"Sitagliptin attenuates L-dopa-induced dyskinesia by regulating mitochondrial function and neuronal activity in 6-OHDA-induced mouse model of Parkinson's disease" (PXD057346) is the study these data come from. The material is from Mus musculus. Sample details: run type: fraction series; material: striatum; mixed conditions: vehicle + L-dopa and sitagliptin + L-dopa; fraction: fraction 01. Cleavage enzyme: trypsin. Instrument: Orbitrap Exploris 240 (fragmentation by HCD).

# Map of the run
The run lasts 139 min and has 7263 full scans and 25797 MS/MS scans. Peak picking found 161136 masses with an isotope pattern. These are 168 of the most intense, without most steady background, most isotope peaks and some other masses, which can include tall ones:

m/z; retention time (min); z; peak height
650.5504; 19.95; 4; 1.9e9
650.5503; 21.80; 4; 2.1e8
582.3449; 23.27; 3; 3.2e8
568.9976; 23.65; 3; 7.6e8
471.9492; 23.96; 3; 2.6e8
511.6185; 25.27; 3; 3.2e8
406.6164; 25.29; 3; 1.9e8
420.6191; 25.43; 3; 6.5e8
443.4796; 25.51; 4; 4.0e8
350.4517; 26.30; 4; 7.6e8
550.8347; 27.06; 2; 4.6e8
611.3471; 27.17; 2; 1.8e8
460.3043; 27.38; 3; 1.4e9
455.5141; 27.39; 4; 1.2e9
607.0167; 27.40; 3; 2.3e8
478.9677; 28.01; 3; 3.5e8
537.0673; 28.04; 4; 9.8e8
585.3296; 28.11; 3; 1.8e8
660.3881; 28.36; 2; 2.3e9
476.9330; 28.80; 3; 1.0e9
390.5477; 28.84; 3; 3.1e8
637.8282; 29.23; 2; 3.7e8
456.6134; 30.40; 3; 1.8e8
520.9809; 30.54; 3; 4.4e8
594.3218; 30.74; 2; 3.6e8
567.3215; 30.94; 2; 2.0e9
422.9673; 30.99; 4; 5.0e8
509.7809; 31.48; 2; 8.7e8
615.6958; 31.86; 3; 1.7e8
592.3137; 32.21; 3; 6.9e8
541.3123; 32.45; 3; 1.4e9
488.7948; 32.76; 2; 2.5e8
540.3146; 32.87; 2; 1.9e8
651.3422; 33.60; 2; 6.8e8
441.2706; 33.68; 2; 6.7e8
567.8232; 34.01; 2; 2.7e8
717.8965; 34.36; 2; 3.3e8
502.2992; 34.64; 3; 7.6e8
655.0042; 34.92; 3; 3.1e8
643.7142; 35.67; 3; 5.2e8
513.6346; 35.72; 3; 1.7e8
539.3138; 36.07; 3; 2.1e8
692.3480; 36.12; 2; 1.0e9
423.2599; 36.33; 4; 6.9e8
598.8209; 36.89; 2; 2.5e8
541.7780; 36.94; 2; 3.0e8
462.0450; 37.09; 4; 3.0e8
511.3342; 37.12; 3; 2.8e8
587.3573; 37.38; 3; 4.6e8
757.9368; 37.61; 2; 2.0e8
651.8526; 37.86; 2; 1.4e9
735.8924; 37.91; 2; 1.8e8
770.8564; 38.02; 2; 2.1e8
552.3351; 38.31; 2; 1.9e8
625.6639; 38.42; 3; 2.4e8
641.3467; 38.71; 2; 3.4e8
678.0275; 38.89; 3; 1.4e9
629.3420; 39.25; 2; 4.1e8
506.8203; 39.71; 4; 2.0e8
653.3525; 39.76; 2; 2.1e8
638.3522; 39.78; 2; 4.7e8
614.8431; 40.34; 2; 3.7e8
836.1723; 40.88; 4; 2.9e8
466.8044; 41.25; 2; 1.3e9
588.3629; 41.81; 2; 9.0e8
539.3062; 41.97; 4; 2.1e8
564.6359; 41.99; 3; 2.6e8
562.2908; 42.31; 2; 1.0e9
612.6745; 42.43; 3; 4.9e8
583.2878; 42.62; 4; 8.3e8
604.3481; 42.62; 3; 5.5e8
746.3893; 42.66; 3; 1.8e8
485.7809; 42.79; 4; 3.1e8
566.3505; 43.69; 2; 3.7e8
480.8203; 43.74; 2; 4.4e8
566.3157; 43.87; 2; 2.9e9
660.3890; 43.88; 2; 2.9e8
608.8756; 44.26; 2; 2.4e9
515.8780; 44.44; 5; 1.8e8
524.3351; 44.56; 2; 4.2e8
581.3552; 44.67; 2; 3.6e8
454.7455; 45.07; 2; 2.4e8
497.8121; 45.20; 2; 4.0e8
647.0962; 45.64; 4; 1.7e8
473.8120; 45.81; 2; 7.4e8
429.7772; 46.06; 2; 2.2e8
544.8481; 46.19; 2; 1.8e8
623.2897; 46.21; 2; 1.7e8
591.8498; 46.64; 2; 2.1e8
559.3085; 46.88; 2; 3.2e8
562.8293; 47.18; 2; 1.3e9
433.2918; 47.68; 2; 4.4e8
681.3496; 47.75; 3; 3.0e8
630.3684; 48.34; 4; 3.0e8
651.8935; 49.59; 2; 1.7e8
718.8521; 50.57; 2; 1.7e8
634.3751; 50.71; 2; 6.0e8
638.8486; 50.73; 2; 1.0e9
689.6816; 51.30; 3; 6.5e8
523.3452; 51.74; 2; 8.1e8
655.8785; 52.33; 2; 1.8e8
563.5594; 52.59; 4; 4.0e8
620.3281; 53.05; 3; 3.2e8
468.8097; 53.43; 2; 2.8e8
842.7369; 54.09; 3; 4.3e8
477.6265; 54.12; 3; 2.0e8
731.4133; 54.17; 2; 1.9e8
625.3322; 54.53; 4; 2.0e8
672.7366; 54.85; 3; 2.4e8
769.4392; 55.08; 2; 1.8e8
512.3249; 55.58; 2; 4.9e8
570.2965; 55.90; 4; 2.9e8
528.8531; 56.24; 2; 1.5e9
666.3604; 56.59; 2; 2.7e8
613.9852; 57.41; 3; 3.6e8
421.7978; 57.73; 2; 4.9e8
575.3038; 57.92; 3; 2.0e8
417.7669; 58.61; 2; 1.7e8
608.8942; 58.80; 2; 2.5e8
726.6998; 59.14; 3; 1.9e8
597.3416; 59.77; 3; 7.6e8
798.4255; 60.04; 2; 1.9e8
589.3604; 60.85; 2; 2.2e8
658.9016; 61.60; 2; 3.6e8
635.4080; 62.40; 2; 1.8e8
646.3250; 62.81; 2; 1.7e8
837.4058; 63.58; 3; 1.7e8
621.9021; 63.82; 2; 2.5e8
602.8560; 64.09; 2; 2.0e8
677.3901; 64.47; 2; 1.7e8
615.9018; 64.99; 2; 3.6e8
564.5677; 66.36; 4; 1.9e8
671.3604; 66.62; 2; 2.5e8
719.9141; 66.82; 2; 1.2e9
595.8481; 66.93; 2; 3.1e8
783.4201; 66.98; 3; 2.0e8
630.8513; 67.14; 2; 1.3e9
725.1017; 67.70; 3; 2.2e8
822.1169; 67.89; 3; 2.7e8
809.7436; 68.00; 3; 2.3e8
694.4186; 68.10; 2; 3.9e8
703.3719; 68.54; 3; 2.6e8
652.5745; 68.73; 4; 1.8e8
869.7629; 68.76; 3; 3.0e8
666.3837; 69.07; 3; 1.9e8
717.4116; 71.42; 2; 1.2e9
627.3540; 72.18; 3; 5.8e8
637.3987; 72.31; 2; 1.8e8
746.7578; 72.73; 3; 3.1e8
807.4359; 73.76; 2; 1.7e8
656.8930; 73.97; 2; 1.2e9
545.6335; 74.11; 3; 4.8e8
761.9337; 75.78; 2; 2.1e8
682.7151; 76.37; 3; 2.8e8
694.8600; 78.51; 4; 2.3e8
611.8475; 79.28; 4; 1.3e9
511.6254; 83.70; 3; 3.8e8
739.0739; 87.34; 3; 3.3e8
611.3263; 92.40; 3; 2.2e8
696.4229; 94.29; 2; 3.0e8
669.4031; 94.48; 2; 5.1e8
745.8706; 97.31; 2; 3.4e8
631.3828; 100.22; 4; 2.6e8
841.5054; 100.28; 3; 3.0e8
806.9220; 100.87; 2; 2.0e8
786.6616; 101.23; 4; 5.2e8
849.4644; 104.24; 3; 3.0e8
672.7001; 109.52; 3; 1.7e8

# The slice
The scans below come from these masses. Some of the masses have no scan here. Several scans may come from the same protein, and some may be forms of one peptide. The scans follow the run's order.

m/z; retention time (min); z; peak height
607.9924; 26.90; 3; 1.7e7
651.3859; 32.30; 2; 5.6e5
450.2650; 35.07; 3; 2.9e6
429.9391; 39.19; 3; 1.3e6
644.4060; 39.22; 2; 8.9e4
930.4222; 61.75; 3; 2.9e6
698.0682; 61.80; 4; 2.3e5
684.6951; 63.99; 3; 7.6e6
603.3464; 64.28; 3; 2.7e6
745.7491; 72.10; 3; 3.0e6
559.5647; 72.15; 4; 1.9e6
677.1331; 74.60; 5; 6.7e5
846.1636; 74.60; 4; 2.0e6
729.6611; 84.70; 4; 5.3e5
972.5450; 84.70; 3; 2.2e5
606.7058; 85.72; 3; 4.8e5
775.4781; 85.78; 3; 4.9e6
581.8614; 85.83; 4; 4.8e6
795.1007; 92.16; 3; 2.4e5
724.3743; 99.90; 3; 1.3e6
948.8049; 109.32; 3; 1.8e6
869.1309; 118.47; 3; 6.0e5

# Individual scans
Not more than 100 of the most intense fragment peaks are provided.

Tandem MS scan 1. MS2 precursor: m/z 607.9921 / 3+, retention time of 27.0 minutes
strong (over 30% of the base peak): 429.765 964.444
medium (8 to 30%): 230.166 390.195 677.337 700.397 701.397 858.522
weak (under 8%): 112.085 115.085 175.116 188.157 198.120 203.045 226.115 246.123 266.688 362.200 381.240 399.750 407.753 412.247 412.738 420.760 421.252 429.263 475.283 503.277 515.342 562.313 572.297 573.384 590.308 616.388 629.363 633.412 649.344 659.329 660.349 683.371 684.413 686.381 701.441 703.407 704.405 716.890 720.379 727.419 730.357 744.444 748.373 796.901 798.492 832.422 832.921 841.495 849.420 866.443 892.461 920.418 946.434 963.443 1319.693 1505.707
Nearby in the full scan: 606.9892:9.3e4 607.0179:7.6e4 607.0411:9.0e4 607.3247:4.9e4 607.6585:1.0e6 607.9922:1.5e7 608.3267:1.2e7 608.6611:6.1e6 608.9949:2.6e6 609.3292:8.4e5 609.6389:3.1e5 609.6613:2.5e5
Peptide: (tmt)-C(cam)LSSATDPQTK(tmt)R, 99%
Protein: Protein transport protein Sec31A (Sec31a, Q3UPL0)
Annotation:
112.085	Imm-R-NH3
175.116	y1
198.120	int PQ-CO
226.115	int PQ
230.166	intact tag
266.688	y2^2
362.200	a1
381.240	y4^2
390.195	b1
420.760	y5-H2O^2
421.252	y5-NH3^2
429.765	y5^2
475.283	a2
503.277	b2
515.342	y2-NH3
562.313	a3
572.297	b3-H2O
590.308	b3
616.388	y3-NH3
633.412	y3
649.344	a4
659.329	b4-H2O
660.349	y10^2
677.337	b4
684.413	int PQTK(tmt)
716.890	y11^2
720.379	a5
730.357	b5-H2O
744.444	y4-NH3
748.373	b5
841.495	y5-NH3
849.420	b6
858.522	y5
946.434	b7-H2O
964.444	b7
1319.693	y10

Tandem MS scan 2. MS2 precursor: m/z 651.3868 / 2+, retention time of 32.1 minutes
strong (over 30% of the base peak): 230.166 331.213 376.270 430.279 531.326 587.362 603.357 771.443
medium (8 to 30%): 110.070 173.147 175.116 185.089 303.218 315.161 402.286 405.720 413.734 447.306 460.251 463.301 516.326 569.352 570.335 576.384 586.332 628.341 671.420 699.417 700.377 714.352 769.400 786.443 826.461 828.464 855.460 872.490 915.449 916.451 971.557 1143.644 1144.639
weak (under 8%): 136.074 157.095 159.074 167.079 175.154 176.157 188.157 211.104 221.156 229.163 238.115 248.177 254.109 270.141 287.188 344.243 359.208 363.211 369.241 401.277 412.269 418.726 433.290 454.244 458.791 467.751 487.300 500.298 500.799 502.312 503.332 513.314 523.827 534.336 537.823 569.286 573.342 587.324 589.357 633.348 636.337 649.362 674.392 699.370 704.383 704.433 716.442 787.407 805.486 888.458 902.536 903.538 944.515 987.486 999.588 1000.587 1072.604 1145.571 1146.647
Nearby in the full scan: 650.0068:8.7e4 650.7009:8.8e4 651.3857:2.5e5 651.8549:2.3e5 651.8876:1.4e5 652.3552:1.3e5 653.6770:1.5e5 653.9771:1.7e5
Peptide: (tmt)-TVTPASS(-h2o)AK(tmt), 85%; (tmt)-TVTPAS(-h2o)SAK(tmt), 5%
The fragments leave the site open.
Protein: Dihydropyrimidinase-related protein 2 (Dpysl2, O08553)
Annotation, assuming the first:
230.166	intact tag
270.141	int TPA
303.218	a1
331.213	b1
376.270	y1
402.286	a2
412.269	b2-H2O
430.279	b2
447.306	y2
503.332	a3
513.314	b3-H2O
516.326	y3
531.326	b3
586.332	y4-NH3
603.357	y4
671.420	a5
674.392	y5
699.417	b5
771.443	y6
786.443	b6
855.460	b7
872.490	y7
971.557	y8

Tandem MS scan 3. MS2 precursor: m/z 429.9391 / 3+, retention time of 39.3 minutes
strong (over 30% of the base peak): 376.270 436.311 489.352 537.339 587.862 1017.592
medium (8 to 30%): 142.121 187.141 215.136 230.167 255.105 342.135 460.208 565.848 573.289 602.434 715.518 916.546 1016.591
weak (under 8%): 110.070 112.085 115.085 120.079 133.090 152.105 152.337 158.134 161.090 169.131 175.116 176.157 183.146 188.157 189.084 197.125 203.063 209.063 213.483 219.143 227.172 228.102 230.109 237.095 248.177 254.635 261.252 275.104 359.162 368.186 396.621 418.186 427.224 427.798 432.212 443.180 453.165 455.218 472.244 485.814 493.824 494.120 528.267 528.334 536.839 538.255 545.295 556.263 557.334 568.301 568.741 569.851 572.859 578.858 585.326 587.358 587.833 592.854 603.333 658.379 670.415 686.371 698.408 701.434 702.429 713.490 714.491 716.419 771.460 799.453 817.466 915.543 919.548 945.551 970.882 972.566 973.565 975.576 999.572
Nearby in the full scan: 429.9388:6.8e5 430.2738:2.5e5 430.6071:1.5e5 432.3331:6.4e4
Peptide: ITSDRLLIK(tmt), 99%
Protein: Dihydropyrimidinase-related protein 2 (Dpysl2, O08553) (or a close relative)
Annotation:
112.085	Imm-R-NH3
161.090	int TS-CO
187.141	a2
189.084	int TS
197.125	b2-H2O
203.063	int SD
215.136	b2
227.172	int LL
230.167	intact tag
359.162	int SDR
376.270	y1
427.798	y5-NH3^2
436.311	y5^2
460.208	int TSDR
472.244	int SDRL
489.352	y2
493.824	y6^2
528.334	y7-H2O^2
537.339	y7^2
545.295	a5
556.263	b5-NH3
573.289	b5
578.858	y8-H2O^2
587.862	y8^2
602.434	y3
658.379	a6
686.371	b6
715.518	y4
771.460	a7
799.453	b7

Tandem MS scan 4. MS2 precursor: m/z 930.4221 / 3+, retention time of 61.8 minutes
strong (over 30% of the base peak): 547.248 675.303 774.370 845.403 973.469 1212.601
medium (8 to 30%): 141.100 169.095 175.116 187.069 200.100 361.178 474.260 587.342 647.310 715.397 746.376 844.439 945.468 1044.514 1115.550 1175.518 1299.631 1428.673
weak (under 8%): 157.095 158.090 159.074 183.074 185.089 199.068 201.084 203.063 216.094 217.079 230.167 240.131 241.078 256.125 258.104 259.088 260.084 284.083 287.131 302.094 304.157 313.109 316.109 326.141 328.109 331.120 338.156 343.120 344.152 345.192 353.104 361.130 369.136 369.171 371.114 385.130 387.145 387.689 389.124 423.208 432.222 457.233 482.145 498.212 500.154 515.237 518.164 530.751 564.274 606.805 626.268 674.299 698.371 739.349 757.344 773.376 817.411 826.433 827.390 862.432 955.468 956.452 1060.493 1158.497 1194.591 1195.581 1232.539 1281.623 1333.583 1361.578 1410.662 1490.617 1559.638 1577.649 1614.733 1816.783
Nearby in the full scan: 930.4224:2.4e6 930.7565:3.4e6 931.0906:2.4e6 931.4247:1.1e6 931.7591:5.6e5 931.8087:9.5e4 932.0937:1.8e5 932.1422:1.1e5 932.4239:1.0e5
Peptide: (tmt)-DSDQVAQSDGEESPAAEEQLLGER, 99%
Protein: Protein transport protein Sec31A (Sec31a, Q3UPL0)
Annotation:
141.100	int PA-CO
157.095	int SP-CO
158.090	y1-NH3
159.074	int GE-CO
169.095	int PA
175.116	y1
183.074	int AE-H2O
185.089	int SP
187.069	int GE
199.068	int ES-H2O
200.100	int AQ
201.084	int AE
203.063	int SD
216.094	int QS
217.079	int ES
230.167	intact tag
240.131	int PAA
241.078	int EE-H2O
256.125	int SPA
258.104	int EQ
259.088	int EE
260.084	int SDG
284.083	int DGE-H2O
287.131	y2-NH3
302.094	int DGE
304.157	y2
313.109	int SDQ-H2O
316.109	int GEE
331.120	int SDQ
344.152	y3-NH3
345.192	b1
361.178	y3
369.136	int EEQ-H2O
369.171	int PAAE
387.145	int EEQ
389.124	int SDGE
432.222	b2
457.233	y4-NH3
474.260	y4
498.212	int PAAEE
547.248	b3
587.342	y5
606.805	y11^2
626.268	int PAAEEQ
647.310	a4
675.303	b4
698.371	y6-NH3
715.397	y6
746.376	a5
757.344	b5-NH3
774.370	b5
817.411	a6
826.433	y7-H2O
827.390	b6-H2O
844.439	y7
845.403	b6
945.468	a7
973.469	b7
1044.514	y9
1060.493	b8
1115.550	y10
1158.497	b9-NH3
1175.518	b9
1194.591	y11-H2O
1195.581	y11-NH3
1212.601	y11
1232.539	b10
1281.623	y12-H2O
1299.631	y12
1333.583	a11
1361.578	b11
1410.662	y13-H2O
1428.673	y13
1490.617	b12
1559.638	b13-H2O
1577.649	b13
1614.733	y15
1816.783	b16

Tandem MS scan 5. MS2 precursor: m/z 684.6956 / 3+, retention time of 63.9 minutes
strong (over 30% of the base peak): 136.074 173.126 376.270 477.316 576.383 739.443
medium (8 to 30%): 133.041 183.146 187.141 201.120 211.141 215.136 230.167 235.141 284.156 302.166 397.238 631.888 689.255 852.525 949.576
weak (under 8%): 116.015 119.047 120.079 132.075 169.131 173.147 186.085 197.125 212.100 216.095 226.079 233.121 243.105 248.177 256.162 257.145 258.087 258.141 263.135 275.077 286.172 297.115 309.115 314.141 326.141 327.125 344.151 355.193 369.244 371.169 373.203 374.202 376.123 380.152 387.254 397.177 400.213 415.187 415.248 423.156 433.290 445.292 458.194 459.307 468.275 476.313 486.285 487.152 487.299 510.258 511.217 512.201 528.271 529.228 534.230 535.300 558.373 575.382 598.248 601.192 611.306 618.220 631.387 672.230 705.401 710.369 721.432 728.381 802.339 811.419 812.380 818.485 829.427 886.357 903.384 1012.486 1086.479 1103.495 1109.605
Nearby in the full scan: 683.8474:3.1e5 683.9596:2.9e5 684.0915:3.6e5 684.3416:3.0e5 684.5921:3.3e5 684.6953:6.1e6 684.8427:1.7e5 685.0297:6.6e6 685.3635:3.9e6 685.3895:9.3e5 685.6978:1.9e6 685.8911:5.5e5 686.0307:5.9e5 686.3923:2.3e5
Peptide: SITIANQTNC(cam)PLYVTK(tmt), 99%
Protein: Dihydropyrimidinase-related protein 2 (Dpysl2, O08553)
Annotation:
133.041	Imm-C(cam)
136.074	Imm-Y
173.126	a2
183.146	int PL-CO
186.085	int AN
187.141	int IT-CO
197.125	int IT-H2O
201.120	b2
211.141	int PL
215.136	int IT
216.095	int TN
230.167	intact tag
235.141	int YV-CO
243.105	int NQ
258.087	int C(cam)P
263.135	int YV
275.077	int NC(cam)
284.156	b3-H2O
286.172	int TIA
302.166	b3
314.141	int ANQ
326.141	int NQT-H2O
344.151	int NQT
371.169	int C(cam)PL
374.202	int PLY
376.123	int TNC(cam)
376.270	y1
387.254	a4
397.238	b4-H2O
400.213	int TIAN
415.187	int ANQT
415.248	b4
458.194	int NQTN
459.307	y2-H2O
468.275	b5-H2O
477.316	y2
486.285	b5
534.230	int C(cam)PLY
558.373	y3-H2O
576.383	y3
710.369	b7-H2O
721.432	y4-H2O
728.381	b7
739.443	y4
811.419	b8-H2O
829.427	b8
852.525	y5
949.576	y6
1086.479	b10-NH3
1103.495	b10
1109.605	y7

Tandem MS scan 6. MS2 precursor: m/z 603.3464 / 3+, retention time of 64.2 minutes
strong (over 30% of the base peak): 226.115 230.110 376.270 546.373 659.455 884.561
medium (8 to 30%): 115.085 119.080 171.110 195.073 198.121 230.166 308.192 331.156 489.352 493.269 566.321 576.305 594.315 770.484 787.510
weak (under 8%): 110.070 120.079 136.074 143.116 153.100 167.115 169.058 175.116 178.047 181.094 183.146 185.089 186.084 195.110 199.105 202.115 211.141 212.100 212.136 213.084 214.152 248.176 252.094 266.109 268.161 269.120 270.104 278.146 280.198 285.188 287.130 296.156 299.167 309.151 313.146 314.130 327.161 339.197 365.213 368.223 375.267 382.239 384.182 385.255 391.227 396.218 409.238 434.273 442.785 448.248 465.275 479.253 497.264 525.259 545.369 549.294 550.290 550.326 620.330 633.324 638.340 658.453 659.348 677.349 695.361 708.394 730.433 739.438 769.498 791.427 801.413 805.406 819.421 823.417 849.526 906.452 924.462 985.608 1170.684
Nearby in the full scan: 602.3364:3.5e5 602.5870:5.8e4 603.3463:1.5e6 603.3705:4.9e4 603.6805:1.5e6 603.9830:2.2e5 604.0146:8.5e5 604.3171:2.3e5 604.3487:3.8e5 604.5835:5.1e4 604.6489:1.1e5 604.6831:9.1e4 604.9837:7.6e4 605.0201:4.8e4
Peptide: TQTPPLGQTPQLGLK(tmt), 99%
Protein: Eukaryotic translation initiation factor 4 gamma 2 (Eif4g2, Q62448)
Annotation:
143.116	int LG-CO
167.115	int PP-CO
171.110	int LG
181.094	int TP-H2O
183.146	int PL-CO
186.084	int GQ
195.110	int PP
198.121	int PQ-CO
199.105	int TP
202.115	a2
211.141	int PL
212.100	b2-H2O
213.084	b2-NH3
226.115	int PQ
230.110	b2
230.166	intact tag
268.161	int PLG
269.120	int GQT-H2O
278.146	int TPP-H2O
287.130	int GQT
296.156	int TPP
299.167	int LGQ
308.192	int PPL
309.151	int QTP-H2O
313.146	b3-H2O
314.130	b3-NH3
327.161	int QTP
331.156	b3
339.197	int PQL
365.213	int PPLG
376.270	y1
384.182	int GQTP
396.218	int PLGQ
409.238	int TPPL
434.273	y6-NH3^2
442.785	y6^2
489.352	y2
493.269	int PPLGQ
497.264	a5
525.259	b5
546.373	y3
594.315	int PPLGQT
620.330	b6-H2O
638.340	b6
659.455	y4
677.349	b7-H2O
695.361	b7
730.433	y12-H2O^2
739.438	y12^2
770.484	y5-NH3
787.510	y5
805.406	b8-H2O
823.417	b8
884.561	y6
906.452	b9-H2O
924.462	b9
985.608	y7
1170.684	y9

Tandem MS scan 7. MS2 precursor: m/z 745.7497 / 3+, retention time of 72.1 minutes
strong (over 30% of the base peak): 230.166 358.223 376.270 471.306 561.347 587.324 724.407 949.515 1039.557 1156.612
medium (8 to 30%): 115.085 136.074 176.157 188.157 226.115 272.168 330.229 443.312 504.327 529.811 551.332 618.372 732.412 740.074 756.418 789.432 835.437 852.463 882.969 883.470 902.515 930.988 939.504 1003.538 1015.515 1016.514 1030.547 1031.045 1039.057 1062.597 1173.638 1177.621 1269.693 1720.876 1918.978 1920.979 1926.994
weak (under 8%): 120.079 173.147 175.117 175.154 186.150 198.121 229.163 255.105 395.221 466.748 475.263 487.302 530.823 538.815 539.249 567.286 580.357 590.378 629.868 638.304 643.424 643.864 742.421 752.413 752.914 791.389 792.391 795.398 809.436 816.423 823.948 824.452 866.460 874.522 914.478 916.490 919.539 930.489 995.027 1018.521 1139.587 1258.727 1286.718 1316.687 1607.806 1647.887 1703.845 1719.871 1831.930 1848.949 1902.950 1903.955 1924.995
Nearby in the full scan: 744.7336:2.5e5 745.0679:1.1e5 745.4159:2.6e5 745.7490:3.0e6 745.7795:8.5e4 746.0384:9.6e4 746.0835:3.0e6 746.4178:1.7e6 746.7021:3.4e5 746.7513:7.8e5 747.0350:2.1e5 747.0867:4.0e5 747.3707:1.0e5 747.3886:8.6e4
Peptide: (tmt)-QLFNGLRDLPQYGQK(tmt), 99%
Protein: Protein SCAI (Scai, Q8C8N2)
Annotation:
120.079	Imm-F
136.074	Imm-Y
198.121	int PQ-CO
226.115	int PQ
230.166	intact tag
330.229	a1
358.223	b1
376.270	y1
443.312	a2
466.748	y6-NH3^2
471.306	b2
475.263	y6^2
487.302	y2-NH3
504.327	y2
529.811	b7^2
561.347	y3
587.324	b8^2
590.378	a3
618.372	b3
643.864	b9^2
724.407	y4
732.412	b4
740.074	prec-NH3^3
752.413	y11^2
752.914	y11^2 13C
756.418	b11^2
789.432	b5
809.436	y12^2
835.437	y5-NH3
852.463	y5
866.460	b13^2
874.522	a6
882.969	y13^2
883.470	y13^2 13C
902.515	b6
930.489	b14^2
930.988	y14-NH3^2
939.504	y14^2
949.515	y6
1062.597	y7
1156.612	b8-NH3
1173.638	b8
1177.621	y8
1258.727	a9
1269.693	b9-NH3
1286.718	b9
1316.687	y9-NH3

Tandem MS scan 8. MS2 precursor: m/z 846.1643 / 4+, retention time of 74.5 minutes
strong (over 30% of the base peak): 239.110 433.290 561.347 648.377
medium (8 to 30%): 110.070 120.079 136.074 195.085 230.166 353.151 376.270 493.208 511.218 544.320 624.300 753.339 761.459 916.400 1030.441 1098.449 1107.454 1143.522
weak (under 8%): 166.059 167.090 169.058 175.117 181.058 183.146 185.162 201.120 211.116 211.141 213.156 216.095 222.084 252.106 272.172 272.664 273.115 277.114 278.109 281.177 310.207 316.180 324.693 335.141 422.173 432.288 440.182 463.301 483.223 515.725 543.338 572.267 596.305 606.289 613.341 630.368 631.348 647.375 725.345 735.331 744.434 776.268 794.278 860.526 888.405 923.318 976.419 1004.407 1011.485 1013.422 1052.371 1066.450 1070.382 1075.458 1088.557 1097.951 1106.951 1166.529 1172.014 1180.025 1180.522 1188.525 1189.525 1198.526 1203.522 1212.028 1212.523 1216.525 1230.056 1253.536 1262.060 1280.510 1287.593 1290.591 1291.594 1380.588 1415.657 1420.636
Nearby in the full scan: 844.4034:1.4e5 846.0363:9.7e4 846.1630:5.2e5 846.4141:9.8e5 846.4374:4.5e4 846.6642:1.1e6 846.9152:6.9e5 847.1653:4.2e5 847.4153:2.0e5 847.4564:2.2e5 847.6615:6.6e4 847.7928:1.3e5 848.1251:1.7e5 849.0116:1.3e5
Peptide: THNSALEYNIFEGM(ox)EC(cam)RGSPLVVISQGK(tmt), 99%
Protein: Dihydropyrimidinase-related protein 2 (Dpysl2, O08553)
Annotation:
110.070	Imm-H
120.079	Imm-F
136.074	Imm-Y
183.146	int PL-CO
185.162	int LV-CO
201.120	int IS
211.116	a2
211.141	int PL
213.156	int LV
216.095	int SQ
230.166	intact tag
239.110	b2
252.106	int HN
272.664	y3-NH3^2
273.115	int NSA
277.114	int FE
278.109	int YN
281.177	y3^2
310.207	int PLV
316.180	y4-NH3^2
324.693	y4^2
335.141	b3-H2O
353.151	b3
376.270	y1
422.173	b4-H2O
433.290	y2
440.182	b4
483.223	a5
493.208	b5-H2O
511.218	b5
515.725	b9^2
543.338	y3-H2O
544.320	y3-NH3
561.347	y3
572.267	b10^2
596.305	a6
606.289	b6-H2O
624.300	b6
630.368	y4-H2O
631.348	y4-NH3
648.377	y4
725.345	a7
735.331	b7-H2O
744.434	y5-NH3
753.339	b7
761.459	y5
860.526	y6
888.405	a8
916.400	b8
1013.422	b9-NH3
1030.441	b9
1097.951	b19-H2O^2
1098.449	b19-NH3^2
1106.951	b19^2
1143.522	b10
1212.028	b21^2
1290.591	b11
1291.594	b11 13C

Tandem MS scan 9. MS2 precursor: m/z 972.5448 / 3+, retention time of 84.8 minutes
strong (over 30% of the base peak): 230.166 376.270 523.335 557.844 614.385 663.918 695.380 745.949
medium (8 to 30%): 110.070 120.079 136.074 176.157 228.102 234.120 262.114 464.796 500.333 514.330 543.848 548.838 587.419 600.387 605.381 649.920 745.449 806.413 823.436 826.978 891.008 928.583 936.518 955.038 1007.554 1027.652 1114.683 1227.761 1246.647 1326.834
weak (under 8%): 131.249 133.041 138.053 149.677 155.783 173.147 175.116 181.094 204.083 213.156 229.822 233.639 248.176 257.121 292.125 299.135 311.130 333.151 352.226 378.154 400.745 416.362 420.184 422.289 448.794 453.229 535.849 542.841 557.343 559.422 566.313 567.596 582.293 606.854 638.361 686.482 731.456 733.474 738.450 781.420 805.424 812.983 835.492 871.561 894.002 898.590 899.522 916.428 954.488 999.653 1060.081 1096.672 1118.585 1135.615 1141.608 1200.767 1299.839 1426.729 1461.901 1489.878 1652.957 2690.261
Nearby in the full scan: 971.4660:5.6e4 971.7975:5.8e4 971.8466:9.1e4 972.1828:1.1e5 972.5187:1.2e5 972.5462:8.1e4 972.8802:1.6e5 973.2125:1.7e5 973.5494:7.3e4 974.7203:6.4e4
Peptide: (tmt)-K(tmt)VGQGVSLVYYQQALQGDFK(tmt), 99%
Protein: Junctional adhesion molecule B (Jam2, Q9JI59)
Annotation:
120.079	Imm-F
136.074	Imm-Y
213.156	int LV
230.166	intact tag
257.121	int QQ
292.125	int YQ
376.270	y1
420.184	int YQQ
464.796	b5^2
514.330	b6^2
523.335	y2
548.838	b7-H2O^2
557.844	b7^2
559.422	a1
587.419	b1
605.381	b8-H2O^2
614.385	b8^2
638.361	y3
663.918	b9^2
686.482	b2
695.380	y4
745.449	b10^2
745.949	b10^2 13C
805.424	y5-H2O
806.413	y5-NH3
823.436	y5
826.978	b11^2
871.561	b4
891.008	b12^2
928.583	b5
936.518	y6
955.038	b13^2
999.653	a6
1007.554	y7
1027.652	b6
1096.672	b7-H2O
1114.683	b7
1118.585	y8-NH3
1135.615	y8
1227.761	b8
1246.647	y9-NH3
1326.834	b9
1426.729	y10
1461.901	a10
1489.878	b10
1652.957	b11

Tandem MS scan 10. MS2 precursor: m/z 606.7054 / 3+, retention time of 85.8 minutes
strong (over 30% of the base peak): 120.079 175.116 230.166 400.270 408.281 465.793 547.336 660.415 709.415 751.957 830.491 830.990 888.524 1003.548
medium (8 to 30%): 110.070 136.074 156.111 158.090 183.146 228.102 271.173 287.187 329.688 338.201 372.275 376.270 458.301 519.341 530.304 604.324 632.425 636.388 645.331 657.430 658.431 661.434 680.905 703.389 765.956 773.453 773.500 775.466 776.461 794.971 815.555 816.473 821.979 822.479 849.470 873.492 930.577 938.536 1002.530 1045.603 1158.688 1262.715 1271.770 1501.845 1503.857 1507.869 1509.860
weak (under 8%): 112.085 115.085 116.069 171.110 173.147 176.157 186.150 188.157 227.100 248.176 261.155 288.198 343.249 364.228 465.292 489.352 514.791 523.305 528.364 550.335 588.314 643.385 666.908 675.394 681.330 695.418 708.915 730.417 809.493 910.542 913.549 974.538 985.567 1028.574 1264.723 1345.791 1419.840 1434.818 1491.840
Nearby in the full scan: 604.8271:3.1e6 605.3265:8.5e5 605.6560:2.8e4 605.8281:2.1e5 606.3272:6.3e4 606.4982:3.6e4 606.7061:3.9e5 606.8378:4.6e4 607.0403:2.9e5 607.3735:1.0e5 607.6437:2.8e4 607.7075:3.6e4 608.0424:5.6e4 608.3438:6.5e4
Peptide: (tmt)-GLFIIDDK(tmt)GILR, 99%
Protein: Peroxiredoxin-1 (Prdx1, P35700)
Annotation:
112.085	Imm-R-NH3
120.079	Imm-F
158.090	y1-NH3
171.110	int GI
175.116	y1
230.166	intact tag
261.155	int LF
271.173	y2-NH3
287.187	b1
288.198	y2
372.275	a2
400.270	b2
408.281	y5^2
458.301	y4
465.793	y6^2
514.791	y7-NH3^2
519.341	a3
523.305	y7^2
528.364	int K(tmt)GI
530.304	int DK(tmt)G
547.336	b3
588.314	int DDK(tmt)
632.425	a4
636.388	y9^2
643.385	int DK(tmt)GI
645.331	int DDK(tmt)G
660.415	b4
680.905	b8^2
709.415	b9^2
765.956	b10^2
773.500	b5
815.555	y5
888.524	b6
913.549	y6-NH3
930.577	y6
1003.548	b7
1028.574	y7-NH3
1045.603	y7
1158.688	y8
1271.770	y9

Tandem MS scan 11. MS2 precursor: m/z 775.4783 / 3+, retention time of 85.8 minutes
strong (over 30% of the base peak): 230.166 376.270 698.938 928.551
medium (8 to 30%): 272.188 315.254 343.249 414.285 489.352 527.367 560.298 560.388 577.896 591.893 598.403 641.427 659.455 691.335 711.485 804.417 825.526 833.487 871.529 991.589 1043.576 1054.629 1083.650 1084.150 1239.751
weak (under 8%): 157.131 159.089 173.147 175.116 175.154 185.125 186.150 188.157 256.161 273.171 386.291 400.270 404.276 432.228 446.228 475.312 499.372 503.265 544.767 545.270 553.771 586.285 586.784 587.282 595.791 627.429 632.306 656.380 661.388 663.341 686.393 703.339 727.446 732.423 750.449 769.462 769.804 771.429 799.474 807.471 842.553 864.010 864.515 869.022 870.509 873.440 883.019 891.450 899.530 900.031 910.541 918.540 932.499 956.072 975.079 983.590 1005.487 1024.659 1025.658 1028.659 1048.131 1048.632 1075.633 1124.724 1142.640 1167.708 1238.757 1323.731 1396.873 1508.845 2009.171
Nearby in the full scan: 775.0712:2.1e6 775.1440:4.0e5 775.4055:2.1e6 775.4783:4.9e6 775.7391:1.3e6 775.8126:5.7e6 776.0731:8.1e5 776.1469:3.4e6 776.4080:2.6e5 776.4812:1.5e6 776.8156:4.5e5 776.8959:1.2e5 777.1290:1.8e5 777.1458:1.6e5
Peptide: (tmt)-IALALNK(tmt)VDGPDVALK(tmt), 99%
Protein: Protein transport protein Sec31A (Sec31a, Q3UPL0)
Annotation:
157.131	int AL-CO
185.125	int AL
230.166	intact tag
256.161	int ALA
272.188	y3-NH3^2
315.254	a1
343.249	b1
376.270	y1
386.291	a2
414.285	b2
489.352	y2
499.372	a3
527.367	b3
560.388	y3
591.893	b7^2
598.403	b4
641.427	b8^2
659.455	y4
686.393	int NK(tmt)VD
698.938	b9^2
711.485	b5
727.446	b10^2
750.449	y10^2
769.804	prec-NH3^3
807.471	y11^2
825.526	b6
833.487	b12^2
864.010	y12^2
864.515	y12^2 13C
871.529	y6
883.019	b13^2
899.530	y13^2
900.031	y13^2 13C
910.541	y7-H2O
918.540	b14^2
928.551	y7
956.072	y14^2
975.079	b15^2
991.589	y15^2
1043.576	y8
1142.640	y9
1396.873	b9

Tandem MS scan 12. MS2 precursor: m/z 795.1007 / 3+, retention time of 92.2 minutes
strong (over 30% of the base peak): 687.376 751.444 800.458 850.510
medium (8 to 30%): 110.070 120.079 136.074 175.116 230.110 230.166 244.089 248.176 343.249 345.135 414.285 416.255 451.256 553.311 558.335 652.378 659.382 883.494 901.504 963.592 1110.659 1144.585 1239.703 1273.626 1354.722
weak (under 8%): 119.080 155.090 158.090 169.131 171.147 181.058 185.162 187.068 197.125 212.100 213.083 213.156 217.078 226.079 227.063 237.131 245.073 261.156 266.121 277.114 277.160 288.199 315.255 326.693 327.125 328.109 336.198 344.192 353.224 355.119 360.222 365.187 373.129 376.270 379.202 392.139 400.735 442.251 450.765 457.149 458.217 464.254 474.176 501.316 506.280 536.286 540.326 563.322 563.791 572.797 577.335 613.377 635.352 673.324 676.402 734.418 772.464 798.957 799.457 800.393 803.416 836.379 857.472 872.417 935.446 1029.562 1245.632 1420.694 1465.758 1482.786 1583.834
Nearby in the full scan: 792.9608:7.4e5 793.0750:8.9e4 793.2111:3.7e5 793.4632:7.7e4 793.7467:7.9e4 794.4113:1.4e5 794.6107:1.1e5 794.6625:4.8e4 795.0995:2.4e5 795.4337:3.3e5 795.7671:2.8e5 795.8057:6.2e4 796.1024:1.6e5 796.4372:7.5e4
Peptide: (tmt)-LASGEITQDEFLVVVHQIR, 99%
Protein: Pre-mRNA cleavage complex 2 protein Pcf11 (Pcf11, G3X9Z4)
Annotation:
110.070	Imm-H
120.079	Imm-F
158.090	y1-NH3
175.116	y1
185.162	int LV-CO
187.068	int GE
212.100	int TQ-H2O
213.156	int LV
217.078	int DE-CO
227.063	int DE-H2O
230.110	int TQ
230.166	intact tag
237.131	int VH
244.089	int QD
245.073	int DE
261.156	int FL
266.121	int HQ
277.114	int EF
277.160	y4^2
288.199	y2
315.255	a1
326.693	y5^2
327.125	int TQD-H2O
336.198	int VVH
343.249	b1
345.135	int TQD
355.119	int QDE-H2O
360.222	int FLV
365.187	int VHQ
373.129	int QDE
379.202	int HQI
392.139	int DEF
414.285	b2
416.255	y3
458.217	int ITQD
464.254	int VVHQ
474.176	int TQDE
501.316	b3
536.286	y4-NH3
540.326	b4-H2O
553.311	y4
558.335	b4
635.352	y5-NH3
652.378	y5
659.382	a5
687.376	b5
734.418	y6-NH3
751.444	y6
772.464	a6
800.458	b6
850.510	y7
883.494	b7-H2O
901.504	b7
963.592	y8
1029.562	b8
1110.659	y9
1144.585	b9
1239.703	y10
1245.632	a10
1273.626	b10
1354.722	y11
1420.694	b11
1465.758	y12-NH3
1482.786	y12
1583.834	y13

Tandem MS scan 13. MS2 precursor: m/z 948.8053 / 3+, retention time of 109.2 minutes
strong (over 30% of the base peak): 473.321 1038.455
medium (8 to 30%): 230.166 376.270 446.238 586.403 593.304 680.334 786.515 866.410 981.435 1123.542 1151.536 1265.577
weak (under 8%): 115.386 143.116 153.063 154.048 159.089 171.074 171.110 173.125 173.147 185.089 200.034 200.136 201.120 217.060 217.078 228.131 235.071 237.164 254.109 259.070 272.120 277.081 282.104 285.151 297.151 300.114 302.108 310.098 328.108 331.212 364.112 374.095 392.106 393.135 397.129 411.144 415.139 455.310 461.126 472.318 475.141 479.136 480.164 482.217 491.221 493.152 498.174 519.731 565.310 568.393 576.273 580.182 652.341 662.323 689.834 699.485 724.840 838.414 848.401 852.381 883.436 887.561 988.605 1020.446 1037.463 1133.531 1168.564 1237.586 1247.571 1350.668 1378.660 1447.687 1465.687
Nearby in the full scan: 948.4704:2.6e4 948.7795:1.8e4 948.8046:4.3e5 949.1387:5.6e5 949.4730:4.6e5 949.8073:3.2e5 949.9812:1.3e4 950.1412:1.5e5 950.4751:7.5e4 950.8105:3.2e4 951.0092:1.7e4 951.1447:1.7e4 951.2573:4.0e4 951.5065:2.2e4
Peptide: (tmt)-TDFSWDGINLSM(ox)EDTTSILPK(tmt), 99%
Protein: Protein FAM131B (Fam131b, Q3TY60)
Annotation:
143.116	int GI-CO
159.089	Imm-W
171.110	int GI
173.125	int LS-CO
200.136	int IN-CO
201.120	int LS
217.060	int SM(ox)-H2O
217.078	int DT
228.131	int IN
230.166	intact tag
235.071	int SM(ox)
237.164	y2^2
259.070	int M(ox)E-H2O
277.081	int M(ox)E
285.151	int GIN
302.108	int WD
331.212	b1
364.112	int SM(ox)E
374.095	int M(ox)ED-H2O
376.270	y1
392.106	int M(ox)ED
446.238	b2
455.310	y2-H2O
473.321	y2
479.136	int SM(ox)ED
493.152	int M(ox)EDT
565.310	a3
568.393	y3-H2O
586.403	y3
593.304	b3
652.341	a4
662.323	b4-H2O
680.334	b4
699.485	y4
786.515	y5
838.414	a5
848.401	b5-H2O
866.410	b5
887.561	y6
981.435	b6
988.605	y7
1020.446	b7-H2O
1038.455	b7
1123.542	a8
1133.531	b8-H2O
1151.536	b8
1237.586	a9
1247.571	b9-H2O
1265.577	b9
1350.668	a10
1378.660	b10
1447.687	b11-H2O
1465.687	b11

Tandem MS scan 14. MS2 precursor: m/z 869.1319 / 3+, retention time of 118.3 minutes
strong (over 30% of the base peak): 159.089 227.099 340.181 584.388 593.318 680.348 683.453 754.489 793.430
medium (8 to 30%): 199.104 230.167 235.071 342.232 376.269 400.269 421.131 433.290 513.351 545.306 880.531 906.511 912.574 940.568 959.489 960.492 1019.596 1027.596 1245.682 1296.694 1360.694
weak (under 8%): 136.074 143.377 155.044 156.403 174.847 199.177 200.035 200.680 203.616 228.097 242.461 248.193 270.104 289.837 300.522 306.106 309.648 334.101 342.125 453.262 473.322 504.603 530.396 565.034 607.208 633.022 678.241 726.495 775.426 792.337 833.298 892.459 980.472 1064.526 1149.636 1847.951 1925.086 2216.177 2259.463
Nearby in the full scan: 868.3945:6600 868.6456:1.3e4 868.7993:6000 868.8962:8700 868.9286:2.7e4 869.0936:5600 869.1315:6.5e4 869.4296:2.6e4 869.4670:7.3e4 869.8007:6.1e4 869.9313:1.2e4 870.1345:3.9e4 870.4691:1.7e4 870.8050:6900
Peptide: (tmt)-GILAVAWSM(ox)ADPELLLSC(cam)GK(tmt), 99%
Protein: Protein transport protein Sec31A (Sec31a, Q3UPL0)
Annotation:
159.089	Imm-W
199.104	int PE-CO
227.099	int PE
230.167	intact tag
235.071	int SM(ox)
306.106	int SM(ox)A
334.101	int M(ox)AD
340.181	int PEL
342.125	int DPE
376.269	y1
400.269	b2
421.131	int SM(ox)AD
433.290	y2
453.262	int PELL
513.351	b3
584.388	b4
593.318	y3
680.348	y4
683.453	b5
726.495	a6
754.489	b6
775.426	y5-H2O
793.430	y5
906.511	y6
912.574	a7
940.568	b7
1019.596	y7
1027.596	b8
1296.694	b11-CH4SO
1360.694	b11

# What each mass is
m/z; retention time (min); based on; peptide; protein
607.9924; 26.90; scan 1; (tmt)-C(cam)LSSATDPQTK(tmt)R; Sec31a
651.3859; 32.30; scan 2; (tmt)-TVTPASS(-h2o)AK(tmt) (site uncertain); Dpysl2
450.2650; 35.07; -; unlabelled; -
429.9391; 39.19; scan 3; ITSDRLLIK(tmt); Dpysl2 (or a close relative)
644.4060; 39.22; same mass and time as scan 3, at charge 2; ITSDRLLIK(tmt); Dpysl2 (or a close relative)
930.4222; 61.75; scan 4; (tmt)-DSDQVAQSDGEESPAAEEQLLGER; Sec31a
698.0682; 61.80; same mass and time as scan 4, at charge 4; (tmt)-DSDQVAQSDGEESPAAEEQLLGER; Sec31a
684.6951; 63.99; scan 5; SITIANQTNC(cam)PLYVTK(tmt); Dpysl2
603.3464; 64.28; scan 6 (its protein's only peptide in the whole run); TQTPPLGQTPQLGLK(tmt); Eif4g2 (rests on one peptide)
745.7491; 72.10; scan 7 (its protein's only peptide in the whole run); (tmt)-QLFNGLRDLPQYGQK(tmt); Scai (rests on one peptide)
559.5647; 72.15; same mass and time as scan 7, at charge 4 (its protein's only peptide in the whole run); (tmt)-QLFNGLRDLPQYGQK(tmt); Scai (rests on one peptide)
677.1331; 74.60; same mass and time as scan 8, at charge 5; THNSALEYNIFEGM(ox)EC(cam)RGSPLVVISQGK(tmt); Dpysl2
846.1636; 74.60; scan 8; THNSALEYNIFEGM(ox)EC(cam)RGSPLVVISQGK(tmt); Dpysl2
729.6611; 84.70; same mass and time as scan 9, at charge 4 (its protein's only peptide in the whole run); (tmt)-K(tmt)VGQGVSLVYYQQALQGDFK(tmt); Jam2 (rests on one peptide)
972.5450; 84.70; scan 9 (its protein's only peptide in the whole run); (tmt)-K(tmt)VGQGVSLVYYQQALQGDFK(tmt); Jam2 (rests on one peptide)
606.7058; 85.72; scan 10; (tmt)-GLFIIDDK(tmt)GILR; Prdx1
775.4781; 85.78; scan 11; (tmt)-IALALNK(tmt)VDGPDVALK(tmt); Sec31a
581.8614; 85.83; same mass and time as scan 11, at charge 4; (tmt)-IALALNK(tmt)VDGPDVALK(tmt); Sec31a
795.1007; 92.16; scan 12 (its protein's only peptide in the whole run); (tmt)-LASGEITQDEFLVVVHQIR; Pcf11 (rests on one peptide)
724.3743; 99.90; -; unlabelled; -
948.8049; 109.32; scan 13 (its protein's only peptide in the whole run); (tmt)-TDFSWDGINLSM(ox)EDTTSILPK(tmt); Fam131b (rests on one peptide)
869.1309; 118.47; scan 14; (tmt)-GILAVAWSM(ox)ADPELLLSC(cam)GK(tmt); Sec31a

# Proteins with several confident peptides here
- Scans 1, 4, 11 and 14: 4 peptides of Protein transport protein Sec31A (Sec31a, Q3UPL0). These scans cover residues 262-281, 503-542 and 1140-1151 of its 1230 residues.
- Scans 2, 3, 5 and 8: 4 peptides of Dihydropyrimidinase-related protein 2 (Dpysl2, O08553). These scans cover residues 12-20, 239-254, 424-451 and 512-520 of its 572 residues. 1 of the peptides could also come from a close relative.